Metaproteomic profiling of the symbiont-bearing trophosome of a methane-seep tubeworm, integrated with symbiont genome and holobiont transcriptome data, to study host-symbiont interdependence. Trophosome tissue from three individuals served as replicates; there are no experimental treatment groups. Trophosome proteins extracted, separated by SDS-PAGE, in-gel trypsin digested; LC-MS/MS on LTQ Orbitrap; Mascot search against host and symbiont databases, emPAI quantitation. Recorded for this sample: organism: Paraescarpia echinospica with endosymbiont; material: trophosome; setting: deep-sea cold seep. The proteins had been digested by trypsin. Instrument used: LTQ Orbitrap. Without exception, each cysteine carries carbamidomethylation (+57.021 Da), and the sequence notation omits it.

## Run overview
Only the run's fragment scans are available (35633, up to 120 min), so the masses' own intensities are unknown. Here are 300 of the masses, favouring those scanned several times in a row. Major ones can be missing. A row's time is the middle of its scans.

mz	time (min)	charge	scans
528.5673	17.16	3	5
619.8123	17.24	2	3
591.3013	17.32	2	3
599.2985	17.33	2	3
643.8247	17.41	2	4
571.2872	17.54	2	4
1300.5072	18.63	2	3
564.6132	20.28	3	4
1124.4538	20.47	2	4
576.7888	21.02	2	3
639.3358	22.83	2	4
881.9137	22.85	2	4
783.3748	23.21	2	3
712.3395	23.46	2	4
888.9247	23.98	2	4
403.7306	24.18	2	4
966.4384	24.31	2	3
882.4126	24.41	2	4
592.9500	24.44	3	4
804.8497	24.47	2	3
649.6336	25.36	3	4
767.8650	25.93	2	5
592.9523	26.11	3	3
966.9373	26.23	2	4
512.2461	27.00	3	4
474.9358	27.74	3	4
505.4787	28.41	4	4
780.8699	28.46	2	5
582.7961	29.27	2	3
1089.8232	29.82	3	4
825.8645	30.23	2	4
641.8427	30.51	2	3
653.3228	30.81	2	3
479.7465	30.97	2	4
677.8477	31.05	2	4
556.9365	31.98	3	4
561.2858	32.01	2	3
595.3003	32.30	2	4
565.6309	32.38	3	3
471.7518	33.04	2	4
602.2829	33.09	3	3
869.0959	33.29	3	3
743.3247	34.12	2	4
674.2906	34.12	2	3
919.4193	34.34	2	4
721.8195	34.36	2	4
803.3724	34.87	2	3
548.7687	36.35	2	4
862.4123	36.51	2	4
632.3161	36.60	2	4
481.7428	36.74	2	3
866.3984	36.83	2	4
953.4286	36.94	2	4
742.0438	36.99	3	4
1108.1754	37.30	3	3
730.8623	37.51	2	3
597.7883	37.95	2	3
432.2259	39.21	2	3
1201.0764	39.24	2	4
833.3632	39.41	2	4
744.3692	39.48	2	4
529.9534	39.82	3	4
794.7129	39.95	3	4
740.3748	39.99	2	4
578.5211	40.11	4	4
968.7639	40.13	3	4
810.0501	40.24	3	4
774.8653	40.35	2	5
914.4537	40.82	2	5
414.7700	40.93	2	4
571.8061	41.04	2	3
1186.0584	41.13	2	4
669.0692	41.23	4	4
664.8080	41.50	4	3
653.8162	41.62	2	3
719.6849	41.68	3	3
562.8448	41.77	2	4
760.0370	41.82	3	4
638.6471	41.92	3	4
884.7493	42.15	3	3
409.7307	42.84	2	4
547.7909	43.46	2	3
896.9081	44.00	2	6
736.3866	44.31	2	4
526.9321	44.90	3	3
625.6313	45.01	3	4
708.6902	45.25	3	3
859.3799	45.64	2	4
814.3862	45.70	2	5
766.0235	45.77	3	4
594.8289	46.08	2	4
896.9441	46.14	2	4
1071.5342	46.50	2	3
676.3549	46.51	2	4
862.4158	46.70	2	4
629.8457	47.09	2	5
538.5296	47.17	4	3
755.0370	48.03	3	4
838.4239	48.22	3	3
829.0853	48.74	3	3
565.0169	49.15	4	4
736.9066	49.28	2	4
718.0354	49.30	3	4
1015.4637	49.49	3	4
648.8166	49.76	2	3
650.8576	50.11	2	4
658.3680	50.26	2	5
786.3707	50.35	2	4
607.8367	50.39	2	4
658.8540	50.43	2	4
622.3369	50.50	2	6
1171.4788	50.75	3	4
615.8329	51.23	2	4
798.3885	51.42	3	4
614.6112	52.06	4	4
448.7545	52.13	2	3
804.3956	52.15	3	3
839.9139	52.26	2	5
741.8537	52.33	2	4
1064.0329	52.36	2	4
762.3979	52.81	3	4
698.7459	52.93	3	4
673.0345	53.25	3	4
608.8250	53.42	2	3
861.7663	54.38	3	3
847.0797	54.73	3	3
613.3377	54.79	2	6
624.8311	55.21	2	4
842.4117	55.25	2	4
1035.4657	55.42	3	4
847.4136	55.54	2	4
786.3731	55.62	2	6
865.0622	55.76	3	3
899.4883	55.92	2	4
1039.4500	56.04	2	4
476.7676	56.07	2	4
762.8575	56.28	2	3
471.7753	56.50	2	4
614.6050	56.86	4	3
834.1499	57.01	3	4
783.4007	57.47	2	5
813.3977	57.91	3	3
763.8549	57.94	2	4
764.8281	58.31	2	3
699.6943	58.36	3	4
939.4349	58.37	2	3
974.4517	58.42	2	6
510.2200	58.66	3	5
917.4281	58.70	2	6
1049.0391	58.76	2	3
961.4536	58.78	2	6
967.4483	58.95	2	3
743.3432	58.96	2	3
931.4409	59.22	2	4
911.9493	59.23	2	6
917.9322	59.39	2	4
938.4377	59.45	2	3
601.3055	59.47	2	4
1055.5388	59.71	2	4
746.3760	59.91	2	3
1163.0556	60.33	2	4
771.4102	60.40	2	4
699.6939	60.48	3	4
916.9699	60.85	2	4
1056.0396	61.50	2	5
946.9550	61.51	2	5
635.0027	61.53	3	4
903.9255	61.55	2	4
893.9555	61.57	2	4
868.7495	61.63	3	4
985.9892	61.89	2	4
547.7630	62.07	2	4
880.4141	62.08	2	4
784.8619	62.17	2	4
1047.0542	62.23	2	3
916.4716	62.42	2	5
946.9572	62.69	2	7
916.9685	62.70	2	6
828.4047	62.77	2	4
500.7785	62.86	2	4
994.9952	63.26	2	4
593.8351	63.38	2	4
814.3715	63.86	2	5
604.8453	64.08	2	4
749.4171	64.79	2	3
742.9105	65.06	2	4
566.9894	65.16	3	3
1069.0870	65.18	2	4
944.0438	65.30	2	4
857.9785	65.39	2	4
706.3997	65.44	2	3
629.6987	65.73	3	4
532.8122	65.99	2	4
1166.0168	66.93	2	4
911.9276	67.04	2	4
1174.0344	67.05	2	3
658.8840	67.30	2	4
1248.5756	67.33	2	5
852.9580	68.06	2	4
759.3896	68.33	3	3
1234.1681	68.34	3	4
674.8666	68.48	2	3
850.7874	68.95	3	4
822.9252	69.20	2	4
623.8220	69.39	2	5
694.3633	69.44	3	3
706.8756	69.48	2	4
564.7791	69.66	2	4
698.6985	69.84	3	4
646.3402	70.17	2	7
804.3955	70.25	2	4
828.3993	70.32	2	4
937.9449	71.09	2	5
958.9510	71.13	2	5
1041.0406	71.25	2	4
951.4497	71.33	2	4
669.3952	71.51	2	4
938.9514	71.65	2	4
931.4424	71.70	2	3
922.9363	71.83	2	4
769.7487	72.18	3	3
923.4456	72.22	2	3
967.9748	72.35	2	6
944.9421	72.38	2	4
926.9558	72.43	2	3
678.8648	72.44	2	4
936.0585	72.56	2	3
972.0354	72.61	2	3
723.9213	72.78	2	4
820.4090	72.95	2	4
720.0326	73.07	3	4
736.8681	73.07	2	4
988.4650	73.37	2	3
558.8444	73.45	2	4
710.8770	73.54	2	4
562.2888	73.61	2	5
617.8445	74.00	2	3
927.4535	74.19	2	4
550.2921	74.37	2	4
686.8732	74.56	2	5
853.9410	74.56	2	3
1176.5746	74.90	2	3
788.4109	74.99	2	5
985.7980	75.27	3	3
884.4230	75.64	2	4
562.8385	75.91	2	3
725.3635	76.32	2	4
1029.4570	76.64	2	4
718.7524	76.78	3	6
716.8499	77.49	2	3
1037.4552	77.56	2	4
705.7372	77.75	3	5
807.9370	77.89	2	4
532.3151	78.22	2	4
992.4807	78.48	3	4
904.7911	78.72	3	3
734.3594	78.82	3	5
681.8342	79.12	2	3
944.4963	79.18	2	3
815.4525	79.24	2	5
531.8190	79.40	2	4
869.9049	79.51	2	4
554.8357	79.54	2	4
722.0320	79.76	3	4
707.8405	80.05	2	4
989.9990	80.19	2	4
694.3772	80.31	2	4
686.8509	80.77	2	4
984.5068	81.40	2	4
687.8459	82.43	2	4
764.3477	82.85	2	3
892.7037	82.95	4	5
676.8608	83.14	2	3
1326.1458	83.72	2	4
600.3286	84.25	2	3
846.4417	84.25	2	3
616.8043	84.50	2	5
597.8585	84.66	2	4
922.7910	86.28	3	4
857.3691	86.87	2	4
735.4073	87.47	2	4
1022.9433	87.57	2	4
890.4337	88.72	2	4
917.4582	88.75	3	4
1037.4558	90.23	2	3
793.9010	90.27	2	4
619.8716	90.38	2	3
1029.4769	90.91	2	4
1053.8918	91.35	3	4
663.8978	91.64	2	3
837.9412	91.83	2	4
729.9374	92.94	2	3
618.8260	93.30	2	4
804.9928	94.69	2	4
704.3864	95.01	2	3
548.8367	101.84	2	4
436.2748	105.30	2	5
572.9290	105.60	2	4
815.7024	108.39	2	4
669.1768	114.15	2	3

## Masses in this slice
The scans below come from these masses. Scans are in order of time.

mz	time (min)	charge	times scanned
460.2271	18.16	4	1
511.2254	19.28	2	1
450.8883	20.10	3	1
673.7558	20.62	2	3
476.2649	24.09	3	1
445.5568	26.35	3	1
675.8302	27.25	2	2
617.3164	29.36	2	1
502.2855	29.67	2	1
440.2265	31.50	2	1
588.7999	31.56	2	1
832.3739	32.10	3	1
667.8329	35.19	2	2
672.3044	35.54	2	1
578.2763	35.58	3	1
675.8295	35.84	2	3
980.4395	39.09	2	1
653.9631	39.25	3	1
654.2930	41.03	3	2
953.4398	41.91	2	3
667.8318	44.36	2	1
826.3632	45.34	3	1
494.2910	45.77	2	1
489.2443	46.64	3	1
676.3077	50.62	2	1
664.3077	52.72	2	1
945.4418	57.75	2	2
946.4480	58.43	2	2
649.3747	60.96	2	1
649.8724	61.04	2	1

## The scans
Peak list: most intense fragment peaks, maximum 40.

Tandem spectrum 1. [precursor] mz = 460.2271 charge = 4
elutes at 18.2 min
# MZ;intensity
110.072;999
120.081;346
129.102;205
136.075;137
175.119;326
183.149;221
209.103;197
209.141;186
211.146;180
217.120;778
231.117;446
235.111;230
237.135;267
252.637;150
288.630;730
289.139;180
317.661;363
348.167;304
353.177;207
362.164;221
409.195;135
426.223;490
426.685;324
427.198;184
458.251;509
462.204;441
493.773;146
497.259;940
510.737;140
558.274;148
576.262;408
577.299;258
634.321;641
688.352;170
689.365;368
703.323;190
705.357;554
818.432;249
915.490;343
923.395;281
Fragment matches: imm. H = 110.072, y4+ = 497.259, b5++ = 288.630, y5+ = 634.321, y6+ = 705.357, y8++ = 458.251, y3+ = 426.223, b4++ = 231.117, b8++ = 462.204, b5+ = 576.262, y5++ = 317.661, imm. F = 120.081, y8+ = 915.490, y1+ = 175.119, b7++ = 426.685, b8+ = 923.395, b2+ = 237.135, y7+ = 818.432, internal-PL-CO = 183.149, b6++ = 362.164, y6++ = 353.177, internal-AH = 209.103, a2+ = 209.141, internal-PL = 211.146, b10-H2O++ = 558.274, y9++ = 493.773, b9++ = 510.737, y3-NH3+ = 409.195
Possible sequences:
* HVSHDFEAPLAHAHNR	secure

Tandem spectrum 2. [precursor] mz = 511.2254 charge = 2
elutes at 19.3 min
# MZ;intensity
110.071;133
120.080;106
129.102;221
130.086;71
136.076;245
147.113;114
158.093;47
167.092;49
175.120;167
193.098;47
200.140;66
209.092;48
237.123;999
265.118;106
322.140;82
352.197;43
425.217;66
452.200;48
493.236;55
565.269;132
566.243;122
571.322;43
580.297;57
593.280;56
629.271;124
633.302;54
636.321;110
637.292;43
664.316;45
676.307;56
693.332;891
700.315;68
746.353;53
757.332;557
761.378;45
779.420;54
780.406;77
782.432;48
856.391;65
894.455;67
Fragment matches: a2+ = 237.123, y7-CH4SO+ = 693.332, y7+ = 757.332, imm. Y = 136.076, y1+ = 175.120, y5+ = 629.271, b2+ = 265.118, b3+ = 322.140, y6+ = 700.315, y3+ = 425.217, y1-NH3+ = 158.093
Possible sequences:
* TYGAGM(+15.99)YSR	secure

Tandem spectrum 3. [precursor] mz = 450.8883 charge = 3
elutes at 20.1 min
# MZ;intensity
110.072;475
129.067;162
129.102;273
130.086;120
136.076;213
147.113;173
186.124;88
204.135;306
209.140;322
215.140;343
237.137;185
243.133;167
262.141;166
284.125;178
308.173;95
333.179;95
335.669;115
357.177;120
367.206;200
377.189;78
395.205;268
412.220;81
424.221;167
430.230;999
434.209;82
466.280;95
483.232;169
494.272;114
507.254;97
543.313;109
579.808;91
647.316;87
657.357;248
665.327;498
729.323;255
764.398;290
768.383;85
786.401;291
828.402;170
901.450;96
Fragment matches: y7-CH4SO+ = 665.327, imm. H = 110.072, y2+ = 204.135, y8-CH4SO+ = 764.398, y1-H2O+ = 129.102, internal-SGIH = 395.205, y7+ = 729.323, imm. Y = 136.076, y1+ = 147.113, y8+ = 828.402, y9++ = 483.232, y4+ = 424.221, b2+ = 129.067, y1-NH3+ = 130.086, y5-CH4SO+ = 507.254, y9-CH4SO+ = 901.450, internal-GIH = 308.173, y2-H2O+ = 186.124, y13++ = 647.316
Possible sequences:
* GASGIHVGTM(+15.99)GYGK	secure

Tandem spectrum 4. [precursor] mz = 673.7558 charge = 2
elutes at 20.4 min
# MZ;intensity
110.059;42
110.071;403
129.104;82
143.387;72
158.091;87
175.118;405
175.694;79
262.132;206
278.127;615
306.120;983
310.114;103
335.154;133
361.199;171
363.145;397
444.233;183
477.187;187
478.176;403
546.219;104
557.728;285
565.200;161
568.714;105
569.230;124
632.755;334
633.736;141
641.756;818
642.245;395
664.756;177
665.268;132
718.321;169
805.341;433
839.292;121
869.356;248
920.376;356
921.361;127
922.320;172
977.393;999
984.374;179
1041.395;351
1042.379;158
Fragment matches: nothing assigned
Possible sequences: no reliable match

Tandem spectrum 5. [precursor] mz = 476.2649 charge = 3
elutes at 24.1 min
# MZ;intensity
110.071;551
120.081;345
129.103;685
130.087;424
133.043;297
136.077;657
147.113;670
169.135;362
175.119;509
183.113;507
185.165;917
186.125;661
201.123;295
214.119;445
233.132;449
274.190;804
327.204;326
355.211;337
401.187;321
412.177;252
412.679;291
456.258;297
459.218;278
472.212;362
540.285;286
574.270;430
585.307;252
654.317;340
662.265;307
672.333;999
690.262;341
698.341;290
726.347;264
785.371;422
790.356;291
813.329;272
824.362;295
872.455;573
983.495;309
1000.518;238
Fragment matches: y6+ = 672.333, a2+ = 185.165, y1-H2O+ = 129.103, y1+ = 147.113, y8+ = 872.455, imm. H = 110.071, y1-NH3+ = 130.087, y6-H2O+ = 654.317, y3+ = 355.211, b3+ = 327.204, y9-NH3+ = 983.495, y4+ = 456.258, y2-NH3+ = 201.123, y5+ = 585.307, y9+ = 1000.518
Possible sequences:
* IVNVQSISETHAK selected as M+1	secure

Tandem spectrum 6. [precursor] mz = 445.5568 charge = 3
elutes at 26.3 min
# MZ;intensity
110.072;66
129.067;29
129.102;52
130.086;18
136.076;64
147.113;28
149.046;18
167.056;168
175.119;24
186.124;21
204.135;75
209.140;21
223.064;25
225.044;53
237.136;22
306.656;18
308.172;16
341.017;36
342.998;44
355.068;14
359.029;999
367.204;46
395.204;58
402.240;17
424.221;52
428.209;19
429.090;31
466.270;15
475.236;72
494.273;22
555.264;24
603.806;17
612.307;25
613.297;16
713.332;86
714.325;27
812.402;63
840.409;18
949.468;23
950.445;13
Compared with scan 3, the neutral mass is about 15.99 Da lighter. Shared peaks include that scan's b2+, y1+, y2+ and y4+. Moved by the same mass, divided by the ion's charge: scan 3's y7+ to 713.332, y8+ to 812.402, y9++ to 475.236.
Fragment matches: y7+ = 713.332, y2+ = 204.135, y9++ = 475.236, imm. H = 110.072, imm. Y = 136.076, y8+ = 812.402, internal-SGIH = 395.204, y1-H2O+ = 129.102, y4+ = 424.221, y3+ = 367.204, b2+ = 129.067, y1+ = 147.113, y5+ = 555.264, y9+ = 949.468, y2-H2O+ = 186.124, y1-NH3+ = 130.086, y12++ = 603.806, internal-GIH = 308.172, b11-H2O+ = 950.445
Possible sequences:
* GASGIHVGTMGYGK	secure

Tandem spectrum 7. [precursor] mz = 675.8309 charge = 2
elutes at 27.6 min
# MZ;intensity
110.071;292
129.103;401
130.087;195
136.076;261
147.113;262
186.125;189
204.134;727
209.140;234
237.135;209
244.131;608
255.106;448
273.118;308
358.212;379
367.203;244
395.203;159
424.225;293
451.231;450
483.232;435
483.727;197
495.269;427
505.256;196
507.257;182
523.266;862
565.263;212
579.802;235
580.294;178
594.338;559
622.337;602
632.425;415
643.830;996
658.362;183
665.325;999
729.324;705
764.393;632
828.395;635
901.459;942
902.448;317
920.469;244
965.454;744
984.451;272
Same neutral mass as scan 3, at another charge, but 7 min later. Recurring here: that scan's y1+, y2+, y4+, y7+, y8+ and y9++.
Fragment matches: y7-CH4SO+ = 665.325, p-CH4SO++ = 643.830, y9-CH4SO+ = 901.459, b6+ = 523.266, y9+ = 965.454, y2+ = 204.134, y7+ = 729.324, y8+ = 828.395, y8-CH4SO+ = 764.393, b7+ = 622.337, a7+ = 594.338, y9-CH4SO++ = 451.231, b4-H2O+ = 255.106, y9++ = 483.232, a6+ = 495.269, y1-H2O+ = 129.103, b4+ = 273.118, y4+ = 424.225, imm. H = 110.071, b11+ = 984.451, y1+ = 147.113, imm. Y = 136.076, y3+ = 367.203, internal-HV-CO = 209.140, b12-H2O++ = 565.263, internal-HV = 237.135, b11-H2O++ = 483.727, b6-H2O+ = 505.256, y1-NH3+ = 130.087, y2-H2O+ = 186.125, y5-CH4SO+ = 507.257, internal-SGIH = 395.203
Possible sequences:
* GASGIHVGTM(+15.99)GYGK	secure

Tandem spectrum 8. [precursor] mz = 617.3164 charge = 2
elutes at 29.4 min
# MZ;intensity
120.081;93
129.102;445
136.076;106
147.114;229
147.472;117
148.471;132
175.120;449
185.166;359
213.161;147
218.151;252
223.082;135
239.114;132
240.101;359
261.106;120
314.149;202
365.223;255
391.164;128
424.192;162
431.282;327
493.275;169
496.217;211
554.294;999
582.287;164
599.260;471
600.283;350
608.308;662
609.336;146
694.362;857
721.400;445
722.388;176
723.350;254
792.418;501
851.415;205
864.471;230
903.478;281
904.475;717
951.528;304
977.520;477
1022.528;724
Fragment matches: y5+ = 608.308, y7+ = 792.418, y9+ = 977.520, y1-H2O+ = 129.102, y6+ = 721.400, b2-NH3+ = 240.101, y8-NH3+ = 903.478, y3+ = 365.223, b7-H2O+ = 723.350, y2+ = 218.151, y1+ = 147.114, b5-NH3+ = 496.217, b8-H2O+ = 851.415, b3+ = 314.149, y4+ = 493.275, b4-H2O+ = 424.192, b2-H2O+ = 239.114, internal-DQF = 391.164, imm. F = 120.081
Possible sequences:
* QQGQALDQFAK	secure

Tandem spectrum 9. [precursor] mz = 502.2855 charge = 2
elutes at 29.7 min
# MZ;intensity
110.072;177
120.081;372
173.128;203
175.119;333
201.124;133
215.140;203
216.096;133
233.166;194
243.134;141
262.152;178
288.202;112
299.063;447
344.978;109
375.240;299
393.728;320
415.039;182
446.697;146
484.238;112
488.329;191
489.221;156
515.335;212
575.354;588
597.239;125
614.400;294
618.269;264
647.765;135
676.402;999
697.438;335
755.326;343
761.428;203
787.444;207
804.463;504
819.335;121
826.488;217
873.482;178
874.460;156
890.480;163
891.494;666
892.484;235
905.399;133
Fragment matches: y6-CH4SO+ = 697.438, y1+ = 175.119, y5+ = 614.400, y4+ = 515.335, a2+ = 215.140, y7+ = 890.480, b2+ = 243.134
Possible sequences:
* IEM(+15.99)VQIVR	secure

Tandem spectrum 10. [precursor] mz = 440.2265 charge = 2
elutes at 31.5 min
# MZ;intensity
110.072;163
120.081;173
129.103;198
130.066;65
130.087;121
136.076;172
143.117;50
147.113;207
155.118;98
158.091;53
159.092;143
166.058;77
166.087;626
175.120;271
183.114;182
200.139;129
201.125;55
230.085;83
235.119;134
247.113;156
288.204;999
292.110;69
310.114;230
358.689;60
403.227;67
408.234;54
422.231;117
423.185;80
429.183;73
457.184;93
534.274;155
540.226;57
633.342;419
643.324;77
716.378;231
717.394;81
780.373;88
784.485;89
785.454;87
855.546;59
Fragment matches: y2+ = 288.204, y5+ = 633.342, y1+ = 175.120, y6-CH4SO+ = 716.378, b2-CH4SO+ = 183.114, b2+ = 247.113, y4+ = 534.274, y6+ = 780.373, y3+ = 403.227, y1-NH3+ = 158.091
Possible sequences:
* VM(+15.99)VMDIR	secure

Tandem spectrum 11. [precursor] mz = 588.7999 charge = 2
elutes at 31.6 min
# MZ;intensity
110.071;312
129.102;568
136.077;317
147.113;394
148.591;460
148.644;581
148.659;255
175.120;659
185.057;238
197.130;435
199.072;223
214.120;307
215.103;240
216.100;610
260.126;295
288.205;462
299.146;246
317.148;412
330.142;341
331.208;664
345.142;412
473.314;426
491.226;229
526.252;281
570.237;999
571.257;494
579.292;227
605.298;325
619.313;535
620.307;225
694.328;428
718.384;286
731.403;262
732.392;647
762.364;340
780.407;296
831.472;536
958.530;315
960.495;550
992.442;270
Fragment matches: y1+ = 175.120, y6+ = 732.392, b2+ = 216.100, y8+ = 960.495, y7+ = 831.472, y5+ = 619.313, y2+ = 288.205, a3+ = 317.148, b3+ = 345.142, p-H2O++ = 579.292, b2-NH3+ = 199.072
Possible sequences:
* SQEVISEDLR selected as M+1	secure

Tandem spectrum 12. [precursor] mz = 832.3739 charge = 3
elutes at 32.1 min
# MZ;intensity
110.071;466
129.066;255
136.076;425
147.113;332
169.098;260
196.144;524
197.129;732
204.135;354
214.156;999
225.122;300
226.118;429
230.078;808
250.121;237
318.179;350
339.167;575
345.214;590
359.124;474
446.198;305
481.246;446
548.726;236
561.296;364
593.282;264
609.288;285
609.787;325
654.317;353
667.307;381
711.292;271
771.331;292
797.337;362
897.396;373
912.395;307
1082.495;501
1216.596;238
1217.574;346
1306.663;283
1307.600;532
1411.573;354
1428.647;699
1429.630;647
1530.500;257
Fragment matches: a2+ = 214.156, y13+ = 1428.647, b3-NH3+ = 339.167, imm. H = 110.071, y4+ = 481.246, imm. Y = 136.076, y6+ = 667.307, y8+ = 897.396, y2+ = 204.135, y3+ = 318.179, y1+ = 147.113, b8-NH3+ = 912.395, b2-NH3+ = 225.122, y10-NH3++ = 548.726
Possible sequences:
* QINYGDTHHPAFSETEGEYNGK selected as M+1	probable

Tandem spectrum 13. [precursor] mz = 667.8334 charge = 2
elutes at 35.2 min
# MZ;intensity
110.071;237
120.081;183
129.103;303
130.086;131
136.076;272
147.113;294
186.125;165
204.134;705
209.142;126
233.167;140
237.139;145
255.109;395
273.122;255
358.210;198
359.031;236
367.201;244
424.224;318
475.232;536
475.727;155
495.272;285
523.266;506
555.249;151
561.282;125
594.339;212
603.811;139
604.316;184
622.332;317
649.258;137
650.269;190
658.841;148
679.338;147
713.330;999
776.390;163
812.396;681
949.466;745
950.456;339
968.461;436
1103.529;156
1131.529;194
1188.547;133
The same neutral mass as scan 6, in a different charge state, but 9 min later. The peaks in common include scan 6's y2+, y3+, y4+, y7+, y8+, y9+, y9++ and y12++.
Fragment matches: y7+ = 713.330, y9+ = 949.466, y2+ = 204.134, y8+ = 812.396, y9++ = 475.232, b6+ = 523.266, b11+ = 968.461, b4-H2O+ = 255.109, b11-H2O+ = 950.456, y4+ = 424.224, b7+ = 622.332, y1-H2O+ = 129.103, y1+ = 147.113, a6+ = 495.272, imm. Y = 136.076, b4+ = 273.122, y3+ = 367.201, imm. H = 110.071, a7+ = 594.339, b12+ = 1131.529, b7-H2O+ = 604.316, y2-H2O+ = 186.125, a12+ = 1103.529, b11-H2O++ = 475.727, y5+ = 555.249, y12++ = 603.811, b13+ = 1188.547, y1-NH3+ = 130.086
Possible sequences:
* GASGIHVGTMGYGK	secure

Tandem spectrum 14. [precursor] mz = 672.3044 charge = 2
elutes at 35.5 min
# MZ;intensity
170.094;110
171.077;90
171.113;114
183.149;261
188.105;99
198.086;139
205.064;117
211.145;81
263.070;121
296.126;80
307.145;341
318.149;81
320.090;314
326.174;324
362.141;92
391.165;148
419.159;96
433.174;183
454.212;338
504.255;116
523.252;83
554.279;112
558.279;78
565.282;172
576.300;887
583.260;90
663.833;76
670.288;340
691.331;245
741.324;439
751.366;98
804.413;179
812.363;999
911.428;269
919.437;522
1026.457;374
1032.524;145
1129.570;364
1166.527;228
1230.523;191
Fragment matches: y7+ = 812.363, y6+ = 741.324, y9+ = 1026.457, y2+ = 307.145, y5+ = 670.288, y3+ = 454.212, internal-GM(+15.99)D = 320.090, y8+ = 911.428, y11+ = 1230.523, b4+ = 433.174, internal-M(+15.99)D = 263.070, internal-GM(+15.99) = 205.064, b2+ = 171.113, internal-GM(+15.99)DV = 419.159, internal-M(+15.99)DV = 362.141, y4+ = 583.260, b3+ = 318.149
Possible sequences:
* IGM(+15.99)DVAASEFCK	secure

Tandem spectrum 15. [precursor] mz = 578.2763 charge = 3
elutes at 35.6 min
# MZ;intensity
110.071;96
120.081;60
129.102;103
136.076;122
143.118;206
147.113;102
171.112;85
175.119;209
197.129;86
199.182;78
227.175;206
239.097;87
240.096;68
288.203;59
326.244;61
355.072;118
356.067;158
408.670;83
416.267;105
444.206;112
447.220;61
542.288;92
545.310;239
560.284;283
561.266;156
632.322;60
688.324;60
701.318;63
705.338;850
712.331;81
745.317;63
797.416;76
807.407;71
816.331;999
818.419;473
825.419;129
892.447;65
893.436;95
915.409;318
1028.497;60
Fragment matches: b7+ = 816.331, y5+ = 705.338, y6+ = 818.419, b8+ = 915.409, y4+ = 545.310, y1+ = 175.119, y3+ = 416.267, b7++ = 408.670, b9+ = 1028.497, y2+ = 288.203
Possible sequences:
* ACRPSEDVLCEQLR	secure

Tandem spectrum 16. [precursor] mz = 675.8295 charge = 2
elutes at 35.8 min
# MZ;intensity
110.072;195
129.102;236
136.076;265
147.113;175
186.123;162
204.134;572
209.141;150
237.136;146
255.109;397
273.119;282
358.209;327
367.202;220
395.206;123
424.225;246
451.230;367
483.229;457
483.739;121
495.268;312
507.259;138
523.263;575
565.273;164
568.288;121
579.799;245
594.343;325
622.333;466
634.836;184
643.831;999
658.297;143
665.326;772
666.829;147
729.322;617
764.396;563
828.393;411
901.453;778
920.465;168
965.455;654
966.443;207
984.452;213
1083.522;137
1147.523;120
Same neutral mass as scan 3, at another charge, but 16 min later. Shared peaks include that scan's y1+, y2+, y4+, y7+, y8+ and y9++.
Fragment matches: p-CH4SO++ = 643.831, y9-CH4SO+ = 901.453, y7-CH4SO+ = 665.326, y9+ = 965.455, y7+ = 729.322, b6+ = 523.263, y2+ = 204.134, y8-CH4SO+ = 764.396, b7+ = 622.333, y9++ = 483.229, y8+ = 828.393, b4-H2O+ = 255.109, y9-CH4SO++ = 451.230, a6+ = 495.268, b4+ = 273.119, imm. Y = 136.076, y4+ = 424.225, y1-H2O+ = 129.102, y3+ = 367.202, b11+ = 984.452, b11-H2O+ = 966.443, imm. H = 110.072, y1+ = 147.113, b11-CH4SO+ = 920.465, y2-H2O+ = 186.123, internal-HV-CO = 209.141, p-H2O++ = 666.829, internal-HV = 237.136, y5-CH4SO+ = 507.259, b12-CH4SO+ = 1083.522, internal-SGIH = 395.206, y11++ = 568.288, b12+ = 1147.523
Possible sequences:
* GASGIHVGTM(+15.99)GYGK	secure

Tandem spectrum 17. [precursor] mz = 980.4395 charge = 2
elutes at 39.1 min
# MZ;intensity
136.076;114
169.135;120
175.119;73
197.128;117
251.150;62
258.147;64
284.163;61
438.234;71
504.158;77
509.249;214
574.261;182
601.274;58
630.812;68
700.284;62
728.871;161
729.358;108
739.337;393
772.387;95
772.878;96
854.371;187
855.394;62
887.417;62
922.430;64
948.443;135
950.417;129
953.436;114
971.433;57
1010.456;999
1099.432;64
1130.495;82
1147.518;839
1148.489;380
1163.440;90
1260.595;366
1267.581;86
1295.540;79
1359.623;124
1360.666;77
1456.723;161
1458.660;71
Fragment matches: y9+ = 1010.456, y10+ = 1147.518, y6+ = 739.337, y11+ = 1260.595, y4+ = 509.249, y7+ = 854.371, y10++ = 574.261, y13++ = 728.871, y13+ = 1456.723, b9+ = 950.417, internal-PV-CO = 169.135, internal-PV = 197.128, imm. Y = 136.076, y8+ = 953.436, y14++ = 772.387, y10-NH3+ = 1130.495, b5+ = 504.158, y1+ = 175.119, y11++ = 630.812, a9+ = 922.430, b7+ = 700.284, internal-LH = 251.150, y16++ = 887.417, internal-SPV = 284.163, p-H2O++ = 971.433
Possible sequences:
* GEDDSPVLHGVDTEGYNR	secure

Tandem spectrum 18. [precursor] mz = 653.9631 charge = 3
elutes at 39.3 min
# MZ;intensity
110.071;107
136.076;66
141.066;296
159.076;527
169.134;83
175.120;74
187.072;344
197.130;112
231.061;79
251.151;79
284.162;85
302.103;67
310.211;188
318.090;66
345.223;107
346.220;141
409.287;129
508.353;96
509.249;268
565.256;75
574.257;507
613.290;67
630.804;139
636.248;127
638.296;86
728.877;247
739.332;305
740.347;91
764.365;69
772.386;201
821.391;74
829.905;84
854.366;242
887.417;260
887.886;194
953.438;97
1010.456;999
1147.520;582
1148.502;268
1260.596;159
Same neutral mass as scan 17, in a different charge state and at about the same time. Recurring here: scan 17's y9+, y10+, y10++, y11+, y11++, y13++, y14++ and y16++.
Fragment matches: y9+ = 1010.456, y10+ = 1147.520, a2+ = 159.076, y10++ = 574.257, b2+ = 187.072, y6+ = 739.332, y4+ = 509.249, y16++ = 887.417, y13++ = 728.877, y7+ = 854.366, y14++ = 772.386, y11+ = 1260.596, y11++ = 630.804, internal-PV = 197.130, imm. H = 110.071, y8+ = 953.438, y5+ = 638.296, internal-SPV = 284.162, y15++ = 829.905, internal-PV-CO = 169.134, internal-DD = 231.061, internal-LH = 251.151, y10-H2O++ = 565.256, y1+ = 175.120, y15-NH3++ = 821.391, b3+ = 302.103, imm. Y = 136.076
Possible sequences:
* GEDDSPVLHGVDTEGYNR	secure

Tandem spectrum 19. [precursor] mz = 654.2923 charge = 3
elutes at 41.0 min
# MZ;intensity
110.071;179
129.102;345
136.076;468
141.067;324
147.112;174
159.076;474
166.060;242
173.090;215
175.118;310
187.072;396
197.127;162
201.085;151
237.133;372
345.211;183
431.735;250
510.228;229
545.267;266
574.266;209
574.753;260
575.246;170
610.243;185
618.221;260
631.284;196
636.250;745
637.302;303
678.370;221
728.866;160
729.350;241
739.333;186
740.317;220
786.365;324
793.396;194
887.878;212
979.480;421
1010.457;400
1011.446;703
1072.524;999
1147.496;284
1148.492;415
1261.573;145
Relative to scan 18, the neutral mass is about 0.99 Da heavier. Recurring here: that scan's b2+ and y1+. Moved by the same mass, divided by the ion's charge: scan 18's y4+ to 510.228, y6+ to 740.317, y10+ to 1148.492, y10++ to 574.753, y11+ to 1261.573.
Fragment matches: a2+ = 159.076, imm. Y = 136.076, y10+ = 1148.492, b2+ = 187.072, y1+ = 175.118, y10++ = 574.753, y13++ = 729.350, y4+ = 510.228, y6+ = 740.317, imm. H = 110.071, y11+ = 1261.573
Possible sequences:
* GEDDSPVLHGVDTEGYN(+0.98)R	probable

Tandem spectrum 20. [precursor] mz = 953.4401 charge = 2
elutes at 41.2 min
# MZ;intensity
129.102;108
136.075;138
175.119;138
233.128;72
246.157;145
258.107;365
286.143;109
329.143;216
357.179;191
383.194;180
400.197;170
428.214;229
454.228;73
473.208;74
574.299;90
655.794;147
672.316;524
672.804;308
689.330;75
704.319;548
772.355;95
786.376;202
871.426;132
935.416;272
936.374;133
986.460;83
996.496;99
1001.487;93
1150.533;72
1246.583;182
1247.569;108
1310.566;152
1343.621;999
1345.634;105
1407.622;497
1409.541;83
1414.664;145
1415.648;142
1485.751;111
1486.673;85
Fragment matches: y12-CH4SO+ = 1343.621, y12++ = 704.319, y12-CH4SO++ = 672.316, y12+ = 1407.622, b3+ = 258.107, y8+ = 935.416, b5+ = 428.214, b4+ = 357.179, y11+ = 1310.566, y11++ = 655.794, y13-CH4SO+ = 1414.664, y2+ = 246.157, imm. Y = 136.075, y1+ = 175.119, y8-CH4SO+ = 871.426, y7-CH4SO+ = 772.355, y9-CH4SO+ = 986.460, y6+ = 689.330, internal-PPYD = 473.208
Possible sequences:
* AADVAAPPYDVM(+15.99)NEAEAR	secure

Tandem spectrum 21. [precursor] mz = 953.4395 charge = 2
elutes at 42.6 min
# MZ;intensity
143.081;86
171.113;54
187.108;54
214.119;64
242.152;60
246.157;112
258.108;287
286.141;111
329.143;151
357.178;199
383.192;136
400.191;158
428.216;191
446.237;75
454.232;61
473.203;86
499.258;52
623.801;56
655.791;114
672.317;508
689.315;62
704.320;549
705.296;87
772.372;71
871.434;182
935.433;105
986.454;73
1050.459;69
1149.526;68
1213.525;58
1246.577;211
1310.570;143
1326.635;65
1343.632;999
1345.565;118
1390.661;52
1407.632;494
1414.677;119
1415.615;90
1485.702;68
Same precursor as scan 20. The peaks in common include scan 20's b5+, y2+, y6+, y8+, y11+, y11++, y12+ and y12++.
Fragment matches: y12-CH4SO+ = 1343.632, y12++ = 704.320, y12-CH4SO++ = 672.317, y12+ = 1407.632, b3+ = 258.108, y11-CH4SO+ = 1246.577, b4+ = 357.178, b5+ = 428.216, y8-CH4SO+ = 871.434, y11+ = 1310.570, y11++ = 655.791, y2+ = 246.157, internal-ADV = 286.141, y8+ = 935.433, internal-PPYD = 473.203, b2+ = 143.081, y4+ = 446.237, y9-CH4SO+ = 986.454, y9+ = 1050.459, y10-CH4SO+ = 1149.526, y14-CH4SO+ = 1485.702, y6+ = 689.315, internal-VAA = 242.152, y10+ = 1213.525, internal-VA = 171.113, b6+ = 499.258
Possible sequences:
* AADVAAPPYDVM(+15.99)NEAEAR	secure

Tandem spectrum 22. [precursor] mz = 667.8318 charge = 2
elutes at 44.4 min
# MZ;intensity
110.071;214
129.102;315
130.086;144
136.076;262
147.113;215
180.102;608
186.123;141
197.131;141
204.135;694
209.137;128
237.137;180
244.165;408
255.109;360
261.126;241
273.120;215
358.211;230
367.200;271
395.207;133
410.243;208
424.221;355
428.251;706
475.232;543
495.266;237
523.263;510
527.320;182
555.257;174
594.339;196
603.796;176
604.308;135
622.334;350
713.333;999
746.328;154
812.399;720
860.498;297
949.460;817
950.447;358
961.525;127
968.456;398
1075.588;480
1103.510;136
The same neutral mass as scan 6, in a different charge state, but 18 min later. Recurring here: that scan's y3+, y4+, y5+, y7+, y8+, y9+, y9++ and y12++.
Fragment matches: y7+ = 713.333, y9+ = 949.460, y8+ = 812.399, y2+ = 204.135, y9++ = 475.232, b6+ = 523.263, b11+ = 968.456, b4-H2O+ = 255.109, b11-H2O+ = 950.447, y4+ = 424.221, b7+ = 622.334, y1-H2O+ = 129.102, y3+ = 367.200, imm. Y = 136.076, a6+ = 495.266, y1+ = 147.113, b4+ = 273.120, imm. H = 110.071, a7+ = 594.339, internal-HV = 237.137, y12++ = 603.796, y5+ = 555.257, y1-NH3+ = 130.086, y2-H2O+ = 186.123, internal-SGIH = 395.207
Possible sequences:
* GASGIHVGTMGYGK	secure

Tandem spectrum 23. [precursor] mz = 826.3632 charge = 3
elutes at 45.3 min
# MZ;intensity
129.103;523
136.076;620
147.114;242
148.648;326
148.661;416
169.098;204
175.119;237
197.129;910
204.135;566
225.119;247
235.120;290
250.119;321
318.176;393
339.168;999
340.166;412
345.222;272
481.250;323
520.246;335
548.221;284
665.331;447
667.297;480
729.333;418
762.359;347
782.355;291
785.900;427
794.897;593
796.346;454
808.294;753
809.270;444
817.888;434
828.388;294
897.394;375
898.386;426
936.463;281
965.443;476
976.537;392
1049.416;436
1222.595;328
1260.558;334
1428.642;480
Fragment matches: b3+ = 339.168, a2+ = 197.129, imm. Y = 136.076, y2+ = 204.135, y1-H2O+ = 129.103, y6+ = 667.297, y13+ = 1428.642, y7+ = 796.346, y3+ = 318.176, y8+ = 897.394, y11+ = 1260.558, y4+ = 481.250, y1+ = 147.114
Possible sequences:
* (-17.03)-QINYGDTHHPAFSETEGEYNGK	probable

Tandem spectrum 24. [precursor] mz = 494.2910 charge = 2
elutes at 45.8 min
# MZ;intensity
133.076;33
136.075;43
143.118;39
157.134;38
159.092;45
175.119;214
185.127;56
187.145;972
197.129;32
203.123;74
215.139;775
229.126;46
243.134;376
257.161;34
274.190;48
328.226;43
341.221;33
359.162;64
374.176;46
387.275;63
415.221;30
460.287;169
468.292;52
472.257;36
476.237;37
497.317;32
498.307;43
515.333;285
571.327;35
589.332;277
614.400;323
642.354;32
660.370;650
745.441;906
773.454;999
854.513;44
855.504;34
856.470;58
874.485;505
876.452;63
Relative to scan 9, the neutral mass is about 15.99 Da lighter. Shared peaks include that scan's b2+, y1+, y4+ and y5+. Shifted by that mass: that scan's y7+ to 874.485.
Fragment matches: y6+ = 745.441, a2+ = 215.139, y7+ = 874.485, b2+ = 243.134, y5+ = 614.400, y4+ = 515.333, y1+ = 175.119, y3+ = 387.275, y7-H2O+ = 856.470, y2+ = 274.190, b3+ = 374.176, y4-NH3+ = 498.307, internal-MVQI = 472.257, y2-NH3+ = 257.161, internal-VQI = 341.221
Possible sequences:
* IEMVQIVR	probable

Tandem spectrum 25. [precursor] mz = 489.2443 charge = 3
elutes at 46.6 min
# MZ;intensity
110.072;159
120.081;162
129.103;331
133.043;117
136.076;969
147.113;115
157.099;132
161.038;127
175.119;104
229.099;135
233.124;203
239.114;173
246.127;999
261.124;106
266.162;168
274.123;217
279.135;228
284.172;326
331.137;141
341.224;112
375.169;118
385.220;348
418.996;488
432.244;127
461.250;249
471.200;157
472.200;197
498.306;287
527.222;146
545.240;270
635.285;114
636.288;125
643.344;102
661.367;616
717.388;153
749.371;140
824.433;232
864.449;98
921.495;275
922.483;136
Fragment matches: a2+ = 246.127, imm. Y = 136.076, y5+ = 661.367, y3+ = 385.220, y1-H2O+ = 129.103, y2+ = 284.172, y4+ = 498.306, y7+ = 921.495, b5+ = 545.240, y7++ = 461.250, y6+ = 824.433, b2+ = 274.123, internal-TH = 239.114, y2-H2O+ = 266.162, imm. H = 110.072, internal-GV = 157.099, a1+ = 133.043, y1+ = 147.113, internal-PY = 261.124
Possible sequences:
* CIGVDPYYLTHK	secure

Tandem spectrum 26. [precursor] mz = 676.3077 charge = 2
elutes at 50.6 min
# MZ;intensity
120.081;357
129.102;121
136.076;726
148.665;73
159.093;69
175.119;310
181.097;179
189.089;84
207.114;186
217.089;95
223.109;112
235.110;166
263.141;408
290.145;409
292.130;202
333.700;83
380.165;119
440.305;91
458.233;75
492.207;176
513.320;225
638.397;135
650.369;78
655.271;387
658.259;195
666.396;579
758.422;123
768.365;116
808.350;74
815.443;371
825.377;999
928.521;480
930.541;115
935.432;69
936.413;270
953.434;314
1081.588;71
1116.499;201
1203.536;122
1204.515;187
Fragment matches: y7+ = 825.377, imm. Y = 136.076, y2+ = 290.145, y5+ = 655.271, imm. F = 120.081, y8+ = 953.434, y1+ = 175.119, y8-NH3+ = 936.413, internal-YQ = 292.130, y9+ = 1116.499, a2+ = 207.114, y4+ = 492.207, b2+ = 235.110, y10+ = 1203.536, b3-H2O+ = 380.165, y6+ = 768.365, y7-NH3+ = 808.350, y8-H2O+ = 935.432
Possible sequences:
* FSYQGLYSDDR selected as M+1	secure

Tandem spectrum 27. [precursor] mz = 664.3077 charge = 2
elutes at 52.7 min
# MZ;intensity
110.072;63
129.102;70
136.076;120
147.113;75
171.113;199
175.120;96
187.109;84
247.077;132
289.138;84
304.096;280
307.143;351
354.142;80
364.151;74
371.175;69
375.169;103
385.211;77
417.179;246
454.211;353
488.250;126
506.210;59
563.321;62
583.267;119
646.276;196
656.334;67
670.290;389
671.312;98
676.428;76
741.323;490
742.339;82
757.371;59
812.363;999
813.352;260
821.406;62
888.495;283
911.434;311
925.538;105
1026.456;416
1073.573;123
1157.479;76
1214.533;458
Relative to scan 14, the neutral mass is about 15.99 Da lighter. Shared peaks include that scan's b2+, y2+, y3+, y5+, y6+, y7+, y8+ and y9+. Shifted by that mass: scan 14's b4+ to 417.179, y11+ to 1214.533.
Fragment matches: y7+ = 812.363, y6+ = 741.323, y11+ = 1214.533, y9+ = 1026.456, y5+ = 670.290, y3+ = 454.211, y2+ = 307.143, y8+ = 911.434, internal-GMD = 304.096, b4+ = 417.179, b2+ = 171.113, internal-MD = 247.077, y10+ = 1157.479, y1+ = 147.113, internal-SEF = 364.151, y1-H2O+ = 129.102
Possible sequences:
* IGMDVAASEFCK	secure

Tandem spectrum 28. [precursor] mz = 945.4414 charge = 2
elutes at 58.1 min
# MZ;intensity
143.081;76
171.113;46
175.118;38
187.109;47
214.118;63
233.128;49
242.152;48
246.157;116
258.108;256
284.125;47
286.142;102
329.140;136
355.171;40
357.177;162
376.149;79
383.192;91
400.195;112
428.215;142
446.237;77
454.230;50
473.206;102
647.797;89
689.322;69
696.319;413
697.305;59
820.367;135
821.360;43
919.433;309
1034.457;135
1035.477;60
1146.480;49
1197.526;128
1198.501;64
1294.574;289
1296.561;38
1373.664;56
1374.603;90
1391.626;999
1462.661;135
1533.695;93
Relative to scan 21, the neutral mass is about 16.00 Da lighter. The peaks in common include scan 21's b2+, b3+, b4+, b5+, y2+, y4+ and y6+. Shifted by that mass, divided by the ion's charge: that scan's y8+ to 919.433, y9+ to 1034.457, y10+ to 1197.526, y11+ to 1294.574, y11++ to 647.797.
Fragment matches: y12+ = 1391.626, y12++ = 696.319, y8+ = 919.433, y11+ = 1294.574, b3+ = 258.108, b4+ = 357.177, b5+ = 428.215, y13+ = 1462.661, y7+ = 820.367, y9+ = 1034.457, y10+ = 1197.526, y2+ = 246.157, internal-PPYD = 473.206, internal-ADV = 286.142, y14+ = 1533.695, y12-NH3+ = 1374.603, y11++ = 647.797, internal-PYD = 376.149, y4+ = 446.237, b2+ = 143.081, y6+ = 689.322, internal-VAA = 242.152, internal-VA = 171.113, y1+ = 175.118
Possible sequences:
* AADVAAPPYDVMNEAEAR	secure

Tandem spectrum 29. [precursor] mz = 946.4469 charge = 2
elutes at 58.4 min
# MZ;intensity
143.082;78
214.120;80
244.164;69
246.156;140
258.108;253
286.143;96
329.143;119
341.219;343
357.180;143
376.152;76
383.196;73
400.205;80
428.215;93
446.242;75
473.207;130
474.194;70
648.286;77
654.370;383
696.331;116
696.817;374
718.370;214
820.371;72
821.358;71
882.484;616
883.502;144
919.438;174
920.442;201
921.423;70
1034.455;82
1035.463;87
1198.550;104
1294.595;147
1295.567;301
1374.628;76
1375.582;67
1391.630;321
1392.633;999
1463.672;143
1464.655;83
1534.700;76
Fragment matches: y12+ 13C = 1392.633, y12+ = 1391.630, b3+ = 258.108, y8+ 13C = 920.442, y8+ = 919.438, y11+ = 1294.595, b4+ = 357.180, y2+ = 246.156, internal-PPYD = 473.207, internal-ADV = 286.143, b5+ = 428.215, y9+ 13C = 1035.463, y9+ = 1034.455, b2+ = 143.082, internal-PYD = 376.152, y4+ = 446.242, y7+ = 820.371
Possible sequences:
* AADVAAPPYDVMNEAEAR selected as M+2	favoured
* AADVAAPPYDVMN(+0.98)EAEAR selected as M+1	outside chance

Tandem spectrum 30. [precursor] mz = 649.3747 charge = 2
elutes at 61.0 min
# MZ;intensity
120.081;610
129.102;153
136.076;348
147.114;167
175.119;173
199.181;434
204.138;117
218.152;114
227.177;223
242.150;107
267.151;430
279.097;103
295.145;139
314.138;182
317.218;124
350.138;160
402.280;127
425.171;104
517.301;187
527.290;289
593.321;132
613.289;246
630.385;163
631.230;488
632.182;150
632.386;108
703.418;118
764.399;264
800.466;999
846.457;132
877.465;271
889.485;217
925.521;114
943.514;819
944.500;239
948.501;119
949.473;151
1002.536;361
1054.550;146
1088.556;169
Fragment matches: y9+ = 943.514, a2+ = 199.181, y10-H2O++ = 527.290, internal-PTDIDA = 613.289, b2+ = 227.177, y5+ = 517.301, internal-PTD = 314.138, y1+ = 147.114, y6+ = 630.385, y1-H2O+ = 129.102, y10-NH3+ = 1054.550, y8+ = 846.457, y2+ = 218.152
Possible sequences:
* LLQPTDIDALAK	secure

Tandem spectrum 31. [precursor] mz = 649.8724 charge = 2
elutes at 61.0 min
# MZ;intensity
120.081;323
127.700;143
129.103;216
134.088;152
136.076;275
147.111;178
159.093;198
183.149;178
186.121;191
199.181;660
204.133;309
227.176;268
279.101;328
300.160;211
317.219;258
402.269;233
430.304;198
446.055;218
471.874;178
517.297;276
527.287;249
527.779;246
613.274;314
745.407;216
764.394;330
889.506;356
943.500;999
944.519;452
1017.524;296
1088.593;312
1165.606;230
Fragment matches: y9+ = 943.500, a2+ = 199.181, y5+ = 517.297, b2+ = 227.176, y10-H2O++ = 527.287, y10-NH3++ = 527.779, y4+ = 402.269, y1-H2O+ = 129.103, y7+ = 745.407, y1+ = 147.111
Possible sequences:
* LLQPTDIDALAK selected as M+1	secure

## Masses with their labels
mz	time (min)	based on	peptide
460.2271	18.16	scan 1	HVSHDFEAPLAHAHNR
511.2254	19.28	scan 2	TYGAGM(+15.99)YSR
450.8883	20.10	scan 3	GASGIHVGTM(+15.99)GYGK
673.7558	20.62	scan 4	unknown
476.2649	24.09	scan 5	IVNVQSISETHAK selected as M+1
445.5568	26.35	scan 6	GASGIHVGTMGYGK
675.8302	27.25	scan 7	GASGIHVGTM(+15.99)GYGK
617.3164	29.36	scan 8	QQGQALDQFAK
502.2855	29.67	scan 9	IEM(+15.99)VQIVR
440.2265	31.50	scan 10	VM(+15.99)VMDIR
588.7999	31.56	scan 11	SQEVISEDLR selected as M+1
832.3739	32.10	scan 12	QINYGDTHHPAFSETEGEYNGK selected as M+1
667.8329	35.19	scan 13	GASGIHVGTMGYGK
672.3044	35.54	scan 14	IGM(+15.99)DVAASEFCK
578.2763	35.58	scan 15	ACRPSEDVLCEQLR
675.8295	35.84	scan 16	GASGIHVGTM(+15.99)GYGK
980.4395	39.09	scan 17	GEDDSPVLHGVDTEGYNR
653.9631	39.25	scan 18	GEDDSPVLHGVDTEGYNR
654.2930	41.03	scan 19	GEDDSPVLHGVDTEGYN(+0.98)R
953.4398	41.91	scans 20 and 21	AADVAAPPYDVM(+15.99)NEAEAR
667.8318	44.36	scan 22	GASGIHVGTMGYGK
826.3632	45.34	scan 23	(-17.03)-QINYGDTHHPAFSETEGEYNGK
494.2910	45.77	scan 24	IEMVQIVR
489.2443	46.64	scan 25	CIGVDPYYLTHK
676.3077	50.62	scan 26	FSYQGLYSDDR selected as M+1
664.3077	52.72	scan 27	IGMDVAASEFCK
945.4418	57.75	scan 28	AADVAAPPYDVMNEAEAR
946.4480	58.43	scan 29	AADVAAPPYDVMNEAEAR selected as M+2 (uncertain)
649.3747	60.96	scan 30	LLQPTDIDALAK
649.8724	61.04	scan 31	LLQPTDIDALAK selected as M+1